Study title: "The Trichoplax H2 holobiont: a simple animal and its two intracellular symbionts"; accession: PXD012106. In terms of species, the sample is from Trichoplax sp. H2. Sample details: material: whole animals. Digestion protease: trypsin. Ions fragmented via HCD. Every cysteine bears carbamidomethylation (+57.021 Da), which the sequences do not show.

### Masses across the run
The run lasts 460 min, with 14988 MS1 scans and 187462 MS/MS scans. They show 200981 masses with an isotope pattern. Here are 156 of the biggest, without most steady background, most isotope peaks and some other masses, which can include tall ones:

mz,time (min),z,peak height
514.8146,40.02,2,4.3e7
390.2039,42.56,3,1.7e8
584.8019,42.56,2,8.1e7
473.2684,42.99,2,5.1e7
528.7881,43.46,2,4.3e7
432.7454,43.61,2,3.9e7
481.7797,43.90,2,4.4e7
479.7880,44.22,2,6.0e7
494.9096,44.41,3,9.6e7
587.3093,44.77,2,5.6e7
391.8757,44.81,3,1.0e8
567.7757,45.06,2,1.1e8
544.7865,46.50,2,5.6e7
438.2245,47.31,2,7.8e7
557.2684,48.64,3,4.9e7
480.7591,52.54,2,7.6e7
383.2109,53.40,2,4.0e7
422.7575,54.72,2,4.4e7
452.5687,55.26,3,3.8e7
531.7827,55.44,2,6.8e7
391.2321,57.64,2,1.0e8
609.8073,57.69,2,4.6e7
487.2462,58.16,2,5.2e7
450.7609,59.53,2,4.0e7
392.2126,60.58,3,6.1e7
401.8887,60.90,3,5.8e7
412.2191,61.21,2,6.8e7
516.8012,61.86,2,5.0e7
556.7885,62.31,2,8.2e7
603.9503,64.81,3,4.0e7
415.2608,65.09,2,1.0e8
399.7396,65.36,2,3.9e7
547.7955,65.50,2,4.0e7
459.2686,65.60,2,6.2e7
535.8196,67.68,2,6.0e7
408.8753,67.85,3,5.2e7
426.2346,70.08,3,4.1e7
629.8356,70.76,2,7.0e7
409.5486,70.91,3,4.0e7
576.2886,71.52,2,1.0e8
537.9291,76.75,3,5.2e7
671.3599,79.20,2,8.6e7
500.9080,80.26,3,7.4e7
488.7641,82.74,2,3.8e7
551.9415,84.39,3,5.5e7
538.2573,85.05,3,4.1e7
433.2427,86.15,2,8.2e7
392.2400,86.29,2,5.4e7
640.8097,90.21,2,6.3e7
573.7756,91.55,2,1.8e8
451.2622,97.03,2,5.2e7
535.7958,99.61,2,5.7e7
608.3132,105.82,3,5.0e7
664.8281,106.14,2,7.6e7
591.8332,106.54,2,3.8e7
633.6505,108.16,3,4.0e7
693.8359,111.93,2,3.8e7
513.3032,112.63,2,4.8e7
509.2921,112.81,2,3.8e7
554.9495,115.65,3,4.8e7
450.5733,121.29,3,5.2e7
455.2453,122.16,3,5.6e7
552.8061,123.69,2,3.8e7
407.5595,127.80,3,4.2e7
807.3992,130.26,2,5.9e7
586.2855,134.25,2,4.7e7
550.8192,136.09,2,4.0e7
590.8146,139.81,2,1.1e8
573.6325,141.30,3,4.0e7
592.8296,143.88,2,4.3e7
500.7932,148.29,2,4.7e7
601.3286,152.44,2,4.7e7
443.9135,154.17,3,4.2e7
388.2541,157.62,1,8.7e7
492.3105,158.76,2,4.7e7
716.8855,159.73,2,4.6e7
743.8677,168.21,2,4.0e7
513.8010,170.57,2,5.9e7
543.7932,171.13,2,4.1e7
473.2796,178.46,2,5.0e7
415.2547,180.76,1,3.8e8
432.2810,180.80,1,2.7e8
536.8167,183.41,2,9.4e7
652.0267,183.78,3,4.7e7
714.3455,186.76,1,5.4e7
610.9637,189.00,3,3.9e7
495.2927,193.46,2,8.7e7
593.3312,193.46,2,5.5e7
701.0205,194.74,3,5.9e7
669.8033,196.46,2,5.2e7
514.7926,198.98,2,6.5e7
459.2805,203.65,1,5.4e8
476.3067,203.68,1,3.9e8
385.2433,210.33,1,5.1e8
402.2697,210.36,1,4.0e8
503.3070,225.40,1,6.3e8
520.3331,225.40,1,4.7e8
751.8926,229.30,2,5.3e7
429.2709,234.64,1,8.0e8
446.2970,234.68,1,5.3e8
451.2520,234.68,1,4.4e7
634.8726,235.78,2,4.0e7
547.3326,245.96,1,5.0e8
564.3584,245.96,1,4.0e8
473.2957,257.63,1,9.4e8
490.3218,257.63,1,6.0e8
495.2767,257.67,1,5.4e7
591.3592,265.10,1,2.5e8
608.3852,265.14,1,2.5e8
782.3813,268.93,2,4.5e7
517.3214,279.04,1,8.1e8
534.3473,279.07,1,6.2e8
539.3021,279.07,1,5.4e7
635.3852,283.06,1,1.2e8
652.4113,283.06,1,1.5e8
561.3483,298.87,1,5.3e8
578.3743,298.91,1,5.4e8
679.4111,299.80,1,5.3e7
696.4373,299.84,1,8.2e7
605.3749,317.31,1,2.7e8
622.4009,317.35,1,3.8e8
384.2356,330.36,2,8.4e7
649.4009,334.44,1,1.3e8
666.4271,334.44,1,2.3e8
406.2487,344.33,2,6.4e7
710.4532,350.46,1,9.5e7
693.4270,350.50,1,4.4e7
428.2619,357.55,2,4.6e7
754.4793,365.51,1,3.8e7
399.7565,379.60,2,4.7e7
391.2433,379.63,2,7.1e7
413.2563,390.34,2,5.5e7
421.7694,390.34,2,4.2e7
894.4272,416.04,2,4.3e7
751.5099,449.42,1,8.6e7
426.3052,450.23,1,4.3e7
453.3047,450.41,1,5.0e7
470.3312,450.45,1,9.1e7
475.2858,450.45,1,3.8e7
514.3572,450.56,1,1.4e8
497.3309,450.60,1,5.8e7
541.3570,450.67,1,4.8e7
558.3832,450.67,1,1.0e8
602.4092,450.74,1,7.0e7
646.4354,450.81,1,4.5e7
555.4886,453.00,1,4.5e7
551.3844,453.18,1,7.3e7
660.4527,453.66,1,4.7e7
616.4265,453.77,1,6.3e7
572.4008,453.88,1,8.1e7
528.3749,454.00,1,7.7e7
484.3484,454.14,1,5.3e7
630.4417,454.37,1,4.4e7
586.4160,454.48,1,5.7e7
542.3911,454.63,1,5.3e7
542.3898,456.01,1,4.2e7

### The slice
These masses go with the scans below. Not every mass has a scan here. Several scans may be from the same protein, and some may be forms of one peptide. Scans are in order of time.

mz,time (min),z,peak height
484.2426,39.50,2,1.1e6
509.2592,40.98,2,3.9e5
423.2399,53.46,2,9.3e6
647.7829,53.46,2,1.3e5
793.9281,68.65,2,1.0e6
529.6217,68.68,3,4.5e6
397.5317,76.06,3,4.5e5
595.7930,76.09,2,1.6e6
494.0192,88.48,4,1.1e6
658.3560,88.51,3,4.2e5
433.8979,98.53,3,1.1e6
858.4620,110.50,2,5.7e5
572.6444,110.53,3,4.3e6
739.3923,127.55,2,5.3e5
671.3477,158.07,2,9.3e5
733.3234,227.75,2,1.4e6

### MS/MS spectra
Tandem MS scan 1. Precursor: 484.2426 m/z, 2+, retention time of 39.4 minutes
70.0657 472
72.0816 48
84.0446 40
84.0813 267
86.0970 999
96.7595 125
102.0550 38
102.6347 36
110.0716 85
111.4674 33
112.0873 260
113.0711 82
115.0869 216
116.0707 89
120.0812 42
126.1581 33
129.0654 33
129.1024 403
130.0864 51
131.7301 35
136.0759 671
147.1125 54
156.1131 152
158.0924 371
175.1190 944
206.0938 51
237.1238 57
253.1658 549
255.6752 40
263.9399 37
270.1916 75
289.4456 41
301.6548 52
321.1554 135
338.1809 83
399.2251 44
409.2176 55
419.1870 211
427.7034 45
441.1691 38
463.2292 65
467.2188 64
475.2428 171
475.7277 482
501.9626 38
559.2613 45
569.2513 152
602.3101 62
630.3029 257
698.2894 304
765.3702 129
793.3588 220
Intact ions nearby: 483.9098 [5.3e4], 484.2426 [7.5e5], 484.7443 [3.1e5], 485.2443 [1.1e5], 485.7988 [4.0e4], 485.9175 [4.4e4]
Explained peaks:
  84.0446 imm E-H2O
  86.0970 imm L/I
  102.0550 imm E
  112.0873 imm R-NH3
  136.0759 imm Y
  158.0924 y1-NH3
  175.1190 y1
  253.1658 b2-NH3
  270.1916 b2
  321.1554 y2-NH3
  338.1809 y2
  409.2176 y3
  419.1870 y6-NH3 2+
  427.7034 y6 2+
  475.2428 parent-H2O 2+
  475.7277 parent-NH3 2+
  559.2613 b4
  569.2513 y4
  602.3101 a5
  630.3029 b5
  698.2894 y5
  765.3702 a6
  793.3588 b6
Rank 1: LRECAYR
Chance of being right: 99%
Source protein: Bleomycin hydrolase (TRIADDRAFT_28626, B3S4M2, Trichoplax adhaerens)

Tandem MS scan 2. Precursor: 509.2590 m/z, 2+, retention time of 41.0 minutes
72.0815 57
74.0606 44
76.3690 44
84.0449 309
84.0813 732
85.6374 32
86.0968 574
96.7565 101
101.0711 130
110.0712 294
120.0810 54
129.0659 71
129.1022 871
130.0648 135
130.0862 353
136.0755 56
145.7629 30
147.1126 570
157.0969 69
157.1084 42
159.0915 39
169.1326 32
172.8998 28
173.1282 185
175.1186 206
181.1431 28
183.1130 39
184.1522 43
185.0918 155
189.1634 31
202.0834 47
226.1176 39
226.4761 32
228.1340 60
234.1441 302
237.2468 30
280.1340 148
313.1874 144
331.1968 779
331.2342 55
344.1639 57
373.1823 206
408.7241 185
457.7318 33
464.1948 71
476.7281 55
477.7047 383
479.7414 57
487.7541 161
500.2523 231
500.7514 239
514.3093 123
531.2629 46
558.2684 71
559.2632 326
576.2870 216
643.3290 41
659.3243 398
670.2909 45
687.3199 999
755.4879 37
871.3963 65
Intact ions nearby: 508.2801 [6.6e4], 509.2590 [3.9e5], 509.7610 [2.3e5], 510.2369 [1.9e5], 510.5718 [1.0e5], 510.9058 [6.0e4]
Explained peaks:
  84.0449 imm E-H2O
  84.0813 imm K-NH3
  101.0711 imm Q
  129.1022 y1-H2O
  130.0862 y1-NH3
  147.1126 y1
  157.0969 internal PS-CO
  159.0915 imm W
  185.0918 internal PS
  226.1176 internal QP
  234.1441 y2
  280.1340 b4 2+
  313.1874 y3-H2O
  331.1968 y3
  344.1639 b5 2+
  373.1823 b3
  500.2523 parent-H2O 2+
  500.7514 parent-H2O 2+ isotope
  531.2629 a4
  559.2632 b4
  659.3243 a5
  670.2909 b5-NH3
  687.3199 b5
  871.3963 b7
Rank 1: RSEWQPSK
Chance of being right: 75%
Alternatives: something unlisted, 25%
Source protein: Bleomycin hydrolase (TRIADDRAFT_28626, B3S4M2, Trichoplax adhaerens), if the peptide is right

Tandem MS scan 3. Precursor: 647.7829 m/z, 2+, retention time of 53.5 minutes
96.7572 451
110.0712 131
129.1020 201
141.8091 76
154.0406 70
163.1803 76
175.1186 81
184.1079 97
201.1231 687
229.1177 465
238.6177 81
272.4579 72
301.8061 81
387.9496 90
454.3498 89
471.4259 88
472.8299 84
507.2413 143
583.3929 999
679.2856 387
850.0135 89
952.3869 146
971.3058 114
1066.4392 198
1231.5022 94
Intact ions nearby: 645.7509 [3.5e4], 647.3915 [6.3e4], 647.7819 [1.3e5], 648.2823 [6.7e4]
Explained peaks:
  129.1020 y1-H2O
  201.1231 a2
  229.1177 b2
  507.2413 y5
  679.2856 y7
  952.3869 y9
  1066.4392 y10
Rank 1: VENSWGDSSGEK
Chance of being right: 90%
Source protein: Bleomycin hydrolase (TRIADDRAFT_28626, B3S4M2, Trichoplax adhaerens)

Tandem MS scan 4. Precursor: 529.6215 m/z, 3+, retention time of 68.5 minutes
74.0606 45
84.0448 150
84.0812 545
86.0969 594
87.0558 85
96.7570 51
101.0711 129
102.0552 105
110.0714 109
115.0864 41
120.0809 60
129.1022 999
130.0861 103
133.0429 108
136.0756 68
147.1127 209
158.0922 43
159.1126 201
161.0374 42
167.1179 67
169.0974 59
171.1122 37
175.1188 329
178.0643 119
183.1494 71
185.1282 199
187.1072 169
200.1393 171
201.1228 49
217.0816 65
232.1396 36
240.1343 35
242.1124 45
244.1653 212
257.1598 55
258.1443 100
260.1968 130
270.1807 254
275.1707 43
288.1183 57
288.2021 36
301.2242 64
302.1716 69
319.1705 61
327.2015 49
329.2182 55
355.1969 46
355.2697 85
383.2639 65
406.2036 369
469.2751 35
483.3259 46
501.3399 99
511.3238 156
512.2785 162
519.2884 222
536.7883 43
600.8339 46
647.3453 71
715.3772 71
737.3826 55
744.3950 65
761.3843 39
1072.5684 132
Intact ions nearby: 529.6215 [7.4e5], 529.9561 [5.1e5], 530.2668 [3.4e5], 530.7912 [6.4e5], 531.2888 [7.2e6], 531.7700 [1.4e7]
Explained peaks:
  74.0606 imm T
  84.0448 imm E-H2O
  84.0812 imm K-NH3
  86.0969 imm L/I
  87.0558 imm N
  101.0711 imm Q
  102.0552 imm E
  158.0922 y1-NH3
  159.1126 a2
  169.0974 b2-H2O
  175.1188 y1
  187.1072 b2
  232.1396 y2
  258.1443 b5 2+
  288.1183 internal SEA
  319.1705 y3
  406.2036 y4
  519.2884 y5
  536.7883 y10 2+
  600.8339 y11 2+
  647.3453 y6
  744.3950 y14 2+
  761.3843 y7
  1072.5684 y10
Rank 1: VSEAKPITNQLSSGR
Chance of being right: 98%
Source protein: Bleomycin hydrolase (TRIADDRAFT_28626, B3S4M2, Trichoplax adhaerens)

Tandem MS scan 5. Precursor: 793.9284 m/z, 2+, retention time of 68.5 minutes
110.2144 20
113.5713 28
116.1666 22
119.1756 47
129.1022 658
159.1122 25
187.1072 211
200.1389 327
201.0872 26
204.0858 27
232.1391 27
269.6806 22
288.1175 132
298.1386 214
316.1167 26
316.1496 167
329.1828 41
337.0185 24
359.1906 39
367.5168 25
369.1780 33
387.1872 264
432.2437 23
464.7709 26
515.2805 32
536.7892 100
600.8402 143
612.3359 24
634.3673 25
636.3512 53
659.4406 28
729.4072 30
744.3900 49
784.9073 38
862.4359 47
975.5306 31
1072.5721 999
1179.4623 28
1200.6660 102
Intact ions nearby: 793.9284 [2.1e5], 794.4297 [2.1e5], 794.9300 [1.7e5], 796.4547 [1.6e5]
The same neutral mass as scan 4, in a different charge state and at about the same time. The peaks in common include that scan's b2, y2, y10, y10 2+, y11 2+ and y14 2+.
Explained peaks:
  159.1122 a2
  187.1072 b2
  200.1389 internal AK
  201.0872 internal EA
  232.1391 y2
  288.1175 internal SEA
  298.1386 b3-H2O
  316.1496 b3
  329.1828 internal EAK
  359.1906 a4
  369.1780 b4-H2O
  387.1872 b4
  515.2805 b5
  536.7892 y10 2+
  600.8402 y11 2+
  612.3359 b6
  636.3512 y12 2+
  744.3900 y14 2+
  862.4359 y8
  1072.5721 y10
  1200.6660 y11
Rank 1: VSEAKPITNQLSSGR
Chance of being right: 99%
Source protein: Bleomycin hydrolase (TRIADDRAFT_28626, B3S4M2, Trichoplax adhaerens)

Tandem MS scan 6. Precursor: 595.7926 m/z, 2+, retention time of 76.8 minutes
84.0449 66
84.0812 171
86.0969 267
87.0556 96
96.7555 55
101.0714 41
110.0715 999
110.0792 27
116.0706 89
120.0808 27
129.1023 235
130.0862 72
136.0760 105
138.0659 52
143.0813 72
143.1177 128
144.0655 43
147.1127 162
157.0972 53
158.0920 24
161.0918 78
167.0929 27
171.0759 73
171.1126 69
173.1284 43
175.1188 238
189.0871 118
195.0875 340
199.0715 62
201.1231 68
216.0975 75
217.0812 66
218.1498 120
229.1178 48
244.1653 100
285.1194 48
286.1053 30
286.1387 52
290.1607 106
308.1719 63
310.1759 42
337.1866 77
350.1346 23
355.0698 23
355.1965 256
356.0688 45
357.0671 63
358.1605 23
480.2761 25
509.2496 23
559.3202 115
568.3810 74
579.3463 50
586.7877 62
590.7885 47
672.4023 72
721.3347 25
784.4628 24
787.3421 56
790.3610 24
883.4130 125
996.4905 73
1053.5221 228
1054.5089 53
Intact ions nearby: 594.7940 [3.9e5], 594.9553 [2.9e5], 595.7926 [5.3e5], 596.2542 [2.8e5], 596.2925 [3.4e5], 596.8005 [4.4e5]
Explained peaks:
  84.0449 imm E-H2O
  86.0969 imm L/I
  110.0715 imm H
  136.0760 imm Y
  143.1177 internal GL-CO
  158.0920 y1-NH3
  167.0929 a2
  171.1126 internal GL
  173.1284 internal LS-CO
  175.1188 y1
  189.0871 internal SE-CO
  195.0875 b2
  199.0715 internal SE-H2O
  201.1231 internal LS
  217.0812 internal SE
  229.1178 internal LD
  290.1607 b3-H2O
  308.1719 b3
  586.7877 parent-H2O 2+
  883.4130 y7
  996.4905 y8
  1053.5221 y9
Rank 1: HGLSETYLDR
Chance of being right: 90%
Source protein: Bleomycin hydrolase (TRIADDRAFT_28626, B3S4M2, Trichoplax adhaerens)

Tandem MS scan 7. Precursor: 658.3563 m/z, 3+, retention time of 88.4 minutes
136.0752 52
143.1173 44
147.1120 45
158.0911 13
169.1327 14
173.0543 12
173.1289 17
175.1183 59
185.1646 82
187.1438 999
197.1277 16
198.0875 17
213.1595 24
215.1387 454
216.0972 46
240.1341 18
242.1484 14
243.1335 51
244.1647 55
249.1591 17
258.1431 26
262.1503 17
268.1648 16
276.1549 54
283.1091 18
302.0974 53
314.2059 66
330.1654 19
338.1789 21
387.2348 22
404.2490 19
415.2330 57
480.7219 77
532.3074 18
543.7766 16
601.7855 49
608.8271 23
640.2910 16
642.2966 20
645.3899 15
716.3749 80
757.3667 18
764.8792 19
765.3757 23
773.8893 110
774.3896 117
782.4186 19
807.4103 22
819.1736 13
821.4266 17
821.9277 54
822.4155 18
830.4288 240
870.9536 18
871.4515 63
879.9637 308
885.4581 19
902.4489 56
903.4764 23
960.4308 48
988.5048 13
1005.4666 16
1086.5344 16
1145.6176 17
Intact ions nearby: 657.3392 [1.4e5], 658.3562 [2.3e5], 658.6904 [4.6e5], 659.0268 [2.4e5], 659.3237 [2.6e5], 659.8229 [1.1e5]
Explained peaks:
  147.1120 y1
  185.1646 internal LV-CO
  187.1438 a2
  197.1277 b2-H2O
  198.0875 internal TN-H2O
  213.1595 internal LV
  215.1387 b2
  216.0972 internal TN
  242.1484 internal LQ
  243.1335 internal EL
  258.1431 y2-H2O
  276.1549 y2
  314.2059 b3
  330.1654 internal LDT
  404.2490 y3
  532.3074 y4
  608.8271 y10 2+
  645.3899 y5
  716.3749 y12 2+
  764.8792 y13-H2O 2+
  765.3757 y13-NH3 2+
  773.8893 y13 2+
  774.3896 y13 2+ isotope
  821.4266 y14-H2O 2+
  830.4288 y14 2+
  870.9536 y15-H2O 2+
  871.4515 y15-NH3 2+
  879.9637 y15 2+
  885.4581 y7-H2O
  903.4764 y7
  1145.6176 y9
Rank 1: TLVLDTNANKEELQKEK
Chance of being right: 99%
Source protein: Bleomycin hydrolase (TRIADDRAFT_28626, B3S4M2, Trichoplax adhaerens)

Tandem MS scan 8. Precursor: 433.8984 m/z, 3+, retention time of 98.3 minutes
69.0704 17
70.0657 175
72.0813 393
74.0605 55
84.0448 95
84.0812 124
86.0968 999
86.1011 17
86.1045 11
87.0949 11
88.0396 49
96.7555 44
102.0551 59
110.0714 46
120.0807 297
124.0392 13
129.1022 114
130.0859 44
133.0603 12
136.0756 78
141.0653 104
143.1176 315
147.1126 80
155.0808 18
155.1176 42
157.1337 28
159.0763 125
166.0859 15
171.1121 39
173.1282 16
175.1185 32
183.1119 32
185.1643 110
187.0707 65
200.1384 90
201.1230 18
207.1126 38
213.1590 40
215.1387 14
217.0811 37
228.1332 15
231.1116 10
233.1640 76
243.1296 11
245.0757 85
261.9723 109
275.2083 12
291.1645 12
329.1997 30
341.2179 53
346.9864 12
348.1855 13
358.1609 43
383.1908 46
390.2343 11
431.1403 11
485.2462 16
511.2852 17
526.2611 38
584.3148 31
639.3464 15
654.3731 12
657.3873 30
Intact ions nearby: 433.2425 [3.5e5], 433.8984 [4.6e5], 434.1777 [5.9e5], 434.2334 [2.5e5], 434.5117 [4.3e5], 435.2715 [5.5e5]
Explained peaks:
  70.0657 imm P
  72.0813 imm V
  74.0605 y1 2+
  84.0448 imm E-H2O
  84.0812 imm K-NH3
  86.0968 imm L/I
  88.0396 imm D
  102.0551 imm E
  129.1022 y1-H2O
  130.0859 y1-NH3
  143.1176 internal GI-CO
  147.1126 y1
  155.0808 internal PG
  159.0763 a2
  171.1121 internal GI
  185.1643 internal IV-CO
  187.0707 b2
  213.1590 internal IV
  217.0811 internal ED-CO
  245.0757 internal ED
  275.2083 y2
  329.1997 y6 2+
  358.1609 internal DEI
  383.1908 internal PGID
  390.2343 y3
  431.1403 b4
  511.2852 internal PGIDK
  657.3873 y6
Rank 1: GEDEIVPGIDKK
Chance of being right: 98%
Source protein: Bleomycin hydrolase (TRIADDRAFT_28626, B3S4M2, Trichoplax adhaerens)

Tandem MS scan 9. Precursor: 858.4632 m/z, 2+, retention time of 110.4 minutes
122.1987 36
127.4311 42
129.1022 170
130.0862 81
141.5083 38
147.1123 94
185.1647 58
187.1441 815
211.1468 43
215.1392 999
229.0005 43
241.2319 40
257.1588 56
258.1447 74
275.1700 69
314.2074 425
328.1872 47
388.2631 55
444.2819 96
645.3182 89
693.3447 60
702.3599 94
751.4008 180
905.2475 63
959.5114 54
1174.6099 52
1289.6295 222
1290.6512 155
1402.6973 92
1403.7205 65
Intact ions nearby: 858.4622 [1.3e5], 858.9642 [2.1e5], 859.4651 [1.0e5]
Against scan 7, the neutral mass is about 257.14 Da lighter. Shared peaks include that scan's b2, b3 and y1. Moved by the same mass, divided by the ion's charge: scan 7's y4 to 275.1700 (y2 here), y13 2+ to 645.3182 (y11 2+ here), y15 2+ to 751.4008 (y13 2+ here).
Explained peaks:
  129.1022 y1-H2O
  130.0862 y1-NH3
  147.1123 y1
  187.1441 a2
  215.1392 b2
  257.1588 y2-H2O
  258.1447 y2-NH3
  275.1700 y2
  314.2074 b3
  328.1872 internal VLD
  645.3182 y11 2+
  693.3447 y12-NH3 2+
  751.4008 y13 2+
  959.5114 y8
  1174.6099 y10
  1289.6295 y11
  1402.6973 y12
Rank 1: TLVLDTNANKEELQK
Chance of being right: 99%
Source protein: Bleomycin hydrolase (TRIADDRAFT_28626, B3S4M2, Trichoplax adhaerens)

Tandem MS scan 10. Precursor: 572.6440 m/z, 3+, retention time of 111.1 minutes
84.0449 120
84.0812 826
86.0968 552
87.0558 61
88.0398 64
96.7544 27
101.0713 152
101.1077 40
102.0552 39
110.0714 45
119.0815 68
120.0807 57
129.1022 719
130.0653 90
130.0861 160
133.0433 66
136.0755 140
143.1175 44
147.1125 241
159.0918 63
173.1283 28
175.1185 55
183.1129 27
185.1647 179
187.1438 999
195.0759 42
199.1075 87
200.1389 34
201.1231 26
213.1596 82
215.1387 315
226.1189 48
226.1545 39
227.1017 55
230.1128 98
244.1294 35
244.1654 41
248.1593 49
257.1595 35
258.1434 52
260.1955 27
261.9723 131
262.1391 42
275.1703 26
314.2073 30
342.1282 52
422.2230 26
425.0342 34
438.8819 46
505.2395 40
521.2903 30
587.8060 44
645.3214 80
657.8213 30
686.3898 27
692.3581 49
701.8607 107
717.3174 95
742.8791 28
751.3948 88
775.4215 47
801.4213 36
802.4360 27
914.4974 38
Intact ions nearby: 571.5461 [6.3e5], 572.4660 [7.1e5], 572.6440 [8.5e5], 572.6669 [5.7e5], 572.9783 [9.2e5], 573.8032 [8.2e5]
The same neutral mass as scan 9, in a different charge state. Recurring here: scan 9's b2, b3, y1, y2, y11 2+ and y13 2+.
Explained peaks:
  84.0449 imm E-H2O
  84.0812 imm K-NH3
  86.0968 imm L/I
  87.0558 imm N
  88.0398 imm D
  101.0713 imm Q
  101.1077 imm K
  102.0552 imm E
  129.1022 y1-H2O
  130.0861 y1-NH3
  147.1125 y1
  187.1438 a2
  215.1387 b2
  257.1595 y2-H2O
  258.1434 y2-NH3
  275.1703 y2
  314.2073 b3
  587.8060 y10 2+
  645.3214 y11 2+
  701.8607 y12 2+
  742.8791 y13-NH3 2+
  751.3948 y13 2+
Rank 1: TLVLDTNANKEELQK
Chance of being right: 90%
Source protein: Bleomycin hydrolase (TRIADDRAFT_28626, B3S4M2, Trichoplax adhaerens)

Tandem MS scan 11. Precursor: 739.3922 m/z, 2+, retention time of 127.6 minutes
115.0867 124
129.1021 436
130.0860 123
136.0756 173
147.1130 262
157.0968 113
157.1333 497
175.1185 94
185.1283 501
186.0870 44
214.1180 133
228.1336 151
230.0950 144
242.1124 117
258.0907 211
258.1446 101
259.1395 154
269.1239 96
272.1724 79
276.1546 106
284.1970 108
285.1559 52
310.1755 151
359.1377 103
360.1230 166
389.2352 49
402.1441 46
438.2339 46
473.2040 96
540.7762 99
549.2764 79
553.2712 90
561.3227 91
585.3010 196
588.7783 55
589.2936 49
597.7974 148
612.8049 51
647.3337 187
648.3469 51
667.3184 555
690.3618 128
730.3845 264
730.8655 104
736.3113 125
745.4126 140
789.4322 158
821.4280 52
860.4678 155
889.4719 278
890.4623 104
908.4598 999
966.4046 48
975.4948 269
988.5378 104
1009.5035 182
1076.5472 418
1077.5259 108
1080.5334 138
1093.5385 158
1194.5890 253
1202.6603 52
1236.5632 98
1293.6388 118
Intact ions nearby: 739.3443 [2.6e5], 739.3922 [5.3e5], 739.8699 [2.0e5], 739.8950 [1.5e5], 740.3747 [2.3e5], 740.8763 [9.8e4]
Explained peaks:
  129.1021 y1-H2O
  130.0860 y1-NH3
  136.0756 imm Y
  147.1130 y1
  157.1333 a2
  185.1283 b2
  186.0870 internal NA
  214.1180 internal VN
  284.1970 b3
  310.1755 y2
  438.2339 y3
  540.7762 y9 2+
  585.3010 y4
  597.7974 y10 2+
  647.3337 y11 2+
  730.3845 parent-H2O 2+
  821.4280 y6
  908.4598 y7
  1009.5035 y8
  1194.5890 y10
Rank 1: AIVNATSHVFQYK
Chance of being right: 99%
Source protein: Bleomycin hydrolase (TRIADDRAFT_28626, B3S4M2, Trichoplax adhaerens)
Another precursor seems to contribute: GVAGTGQPYVNYPR (2+, m/z 739.87): b2 157.0968, y1 175.1185, b3 228.1336, y2 272.1724, b4 285.1559, y4 549.2764, y5 648.3469, y9 1093.5385

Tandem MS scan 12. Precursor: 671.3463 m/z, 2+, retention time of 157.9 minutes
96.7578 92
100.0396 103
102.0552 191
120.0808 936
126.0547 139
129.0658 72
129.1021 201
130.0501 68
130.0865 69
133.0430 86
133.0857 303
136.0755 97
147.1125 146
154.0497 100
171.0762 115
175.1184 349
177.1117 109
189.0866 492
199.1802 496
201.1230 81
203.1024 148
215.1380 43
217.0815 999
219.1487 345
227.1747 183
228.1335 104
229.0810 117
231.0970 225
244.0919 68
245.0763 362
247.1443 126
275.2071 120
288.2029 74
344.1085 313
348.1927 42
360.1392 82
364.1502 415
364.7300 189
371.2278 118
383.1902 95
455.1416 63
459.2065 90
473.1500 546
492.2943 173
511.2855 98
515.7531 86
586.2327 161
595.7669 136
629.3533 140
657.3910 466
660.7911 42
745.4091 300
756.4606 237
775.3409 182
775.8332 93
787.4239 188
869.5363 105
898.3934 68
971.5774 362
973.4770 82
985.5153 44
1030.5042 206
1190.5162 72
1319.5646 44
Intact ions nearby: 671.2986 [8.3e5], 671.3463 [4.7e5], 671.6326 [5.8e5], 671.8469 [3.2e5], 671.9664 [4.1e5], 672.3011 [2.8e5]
Relative to scan 8, the neutral mass is about 42.00 Da heavier. Shared peaks include that scan's y1, y2 and y6. Shifted by that mass: scan 8's b2 to 229.0810, b4 to 473.1500.
Explained peaks:
  100.0396 b1
  102.0552 imm E
  129.1021 y1-H2O
  130.0865 y1-NH3
  147.1125 y1
  229.0810 b2
  275.2071 y2
  344.1085 b3
  455.1416 b4-H2O
  473.1500 b4
  586.2327 b5
  657.3910 y6
  756.4606 y7
  869.5363 y8
Rank 1: (ac)-GEDEIVPGIDKK
Chance of being right: 99%
Source protein: Bleomycin hydrolase (TRIADDRAFT_28626, B3S4M2, Trichoplax adhaerens)
Another precursor seems to contribute: SEFVTEECGGEGTHGFLR (3+, m/z 671.30): y1 175.1184, b2 217.0815, y2 288.2029, b3 364.1502, y4 492.2943, y5 629.3533, y7 787.4239, y9 973.4770, y10 1030.5042

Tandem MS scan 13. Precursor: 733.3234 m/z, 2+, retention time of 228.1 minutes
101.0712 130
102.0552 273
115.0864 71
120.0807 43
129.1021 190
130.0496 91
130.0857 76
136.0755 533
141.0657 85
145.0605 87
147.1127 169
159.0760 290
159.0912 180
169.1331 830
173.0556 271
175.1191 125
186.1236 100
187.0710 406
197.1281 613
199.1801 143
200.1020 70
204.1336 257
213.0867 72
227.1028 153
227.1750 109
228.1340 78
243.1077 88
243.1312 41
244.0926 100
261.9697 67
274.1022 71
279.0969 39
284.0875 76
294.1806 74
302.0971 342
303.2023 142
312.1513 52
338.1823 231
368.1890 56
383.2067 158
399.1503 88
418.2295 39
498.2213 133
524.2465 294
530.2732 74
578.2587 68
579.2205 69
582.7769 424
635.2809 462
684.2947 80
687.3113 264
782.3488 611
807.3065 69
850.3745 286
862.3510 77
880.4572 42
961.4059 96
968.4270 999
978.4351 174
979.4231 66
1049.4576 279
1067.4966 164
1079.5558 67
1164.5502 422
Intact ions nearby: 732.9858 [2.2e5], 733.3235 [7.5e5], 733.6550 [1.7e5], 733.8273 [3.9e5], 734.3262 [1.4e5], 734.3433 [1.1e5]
Explained peaks:
  102.0552 imm E
  120.0807 imm F
  129.1021 y1-H2O
  130.0857 y1-NH3
  145.0605 a2
  147.1127 y1
  159.0912 imm W
  169.1331 internal PV-CO
  173.0556 b2
  186.1236 y2-H2O
  197.1281 internal PV
  204.1336 y2
  227.1028 internal EP
  274.1022 a3
  284.0875 b3-H2O
  302.0971 b3
  303.2023 y3
  383.2067 internal PVW
  399.1503 b4
  418.2295 y4
  498.2213 b5
  530.2732 internal PVWF
  578.2587 y5
  582.7769 y10 2+
  635.2809 y6
  684.2947 b6
  782.3488 y7
  968.4270 y8
  1067.4966 y9
  1164.5502 y10
Rank 1: DGEPVWFGCDVGK
Chance of being right: 99%
Source protein: Bleomycin hydrolase (TRIADDRAFT_28626, B3S4M2, Trichoplax adhaerens)
Another precursor seems to contribute: ADDYDQVQNVAQYYGEYR (3+, m/z 732.99): y1 175.1191, b2 187.0710, y2 338.1823, y4 524.2465, y5 687.3113, y6 850.3745, y7 978.4351

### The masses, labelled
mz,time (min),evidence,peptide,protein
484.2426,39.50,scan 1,LRECAYR,Bleomycin hydrolase (B3S4M2)
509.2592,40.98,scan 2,RSEWQPSK (uncertain),"Bleomycin hydrolase (B3S4M2), if the peptide is right"
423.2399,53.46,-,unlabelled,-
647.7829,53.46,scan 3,VENSWGDSSGEK,Bleomycin hydrolase (B3S4M2)
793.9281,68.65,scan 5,VSEAKPITNQLSSGR,Bleomycin hydrolase (B3S4M2)
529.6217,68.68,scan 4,VSEAKPITNQLSSGR,Bleomycin hydrolase (B3S4M2)
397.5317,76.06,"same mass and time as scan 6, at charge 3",HGLSETYLDR,Bleomycin hydrolase (B3S4M2)
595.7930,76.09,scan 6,HGLSETYLDR,Bleomycin hydrolase (B3S4M2)
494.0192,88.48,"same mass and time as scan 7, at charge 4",TLVLDTNANKEELQKEK,Bleomycin hydrolase (B3S4M2)
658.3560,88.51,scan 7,TLVLDTNANKEELQKEK,Bleomycin hydrolase (B3S4M2)
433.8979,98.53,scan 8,GEDEIVPGIDKK,Bleomycin hydrolase (B3S4M2)
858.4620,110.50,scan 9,TLVLDTNANKEELQK,Bleomycin hydrolase (B3S4M2)
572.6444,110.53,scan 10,TLVLDTNANKEELQK,Bleomycin hydrolase (B3S4M2)
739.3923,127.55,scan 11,AIVNATSHVFQYK,Bleomycin hydrolase (B3S4M2)
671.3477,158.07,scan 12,(ac)-GEDEIVPGIDKK,Bleomycin hydrolase (B3S4M2)
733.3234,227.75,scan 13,DGEPVWFGCDVGK,Bleomycin hydrolase (B3S4M2)

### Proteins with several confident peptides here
- Scans 1, 3, 4, 5, 6, 7, 8, 9, 10, 11, 12 and 13: 9 peptides of Bleomycin hydrolase (TRIADDRAFT_28626, B3S4M2, Trichoplax adhaerens). These scans cover residues 2-13, 38-75, 188-194, 197-213, 320-332 and 394-405 of its 454 residues. Scan 2 may belong here too.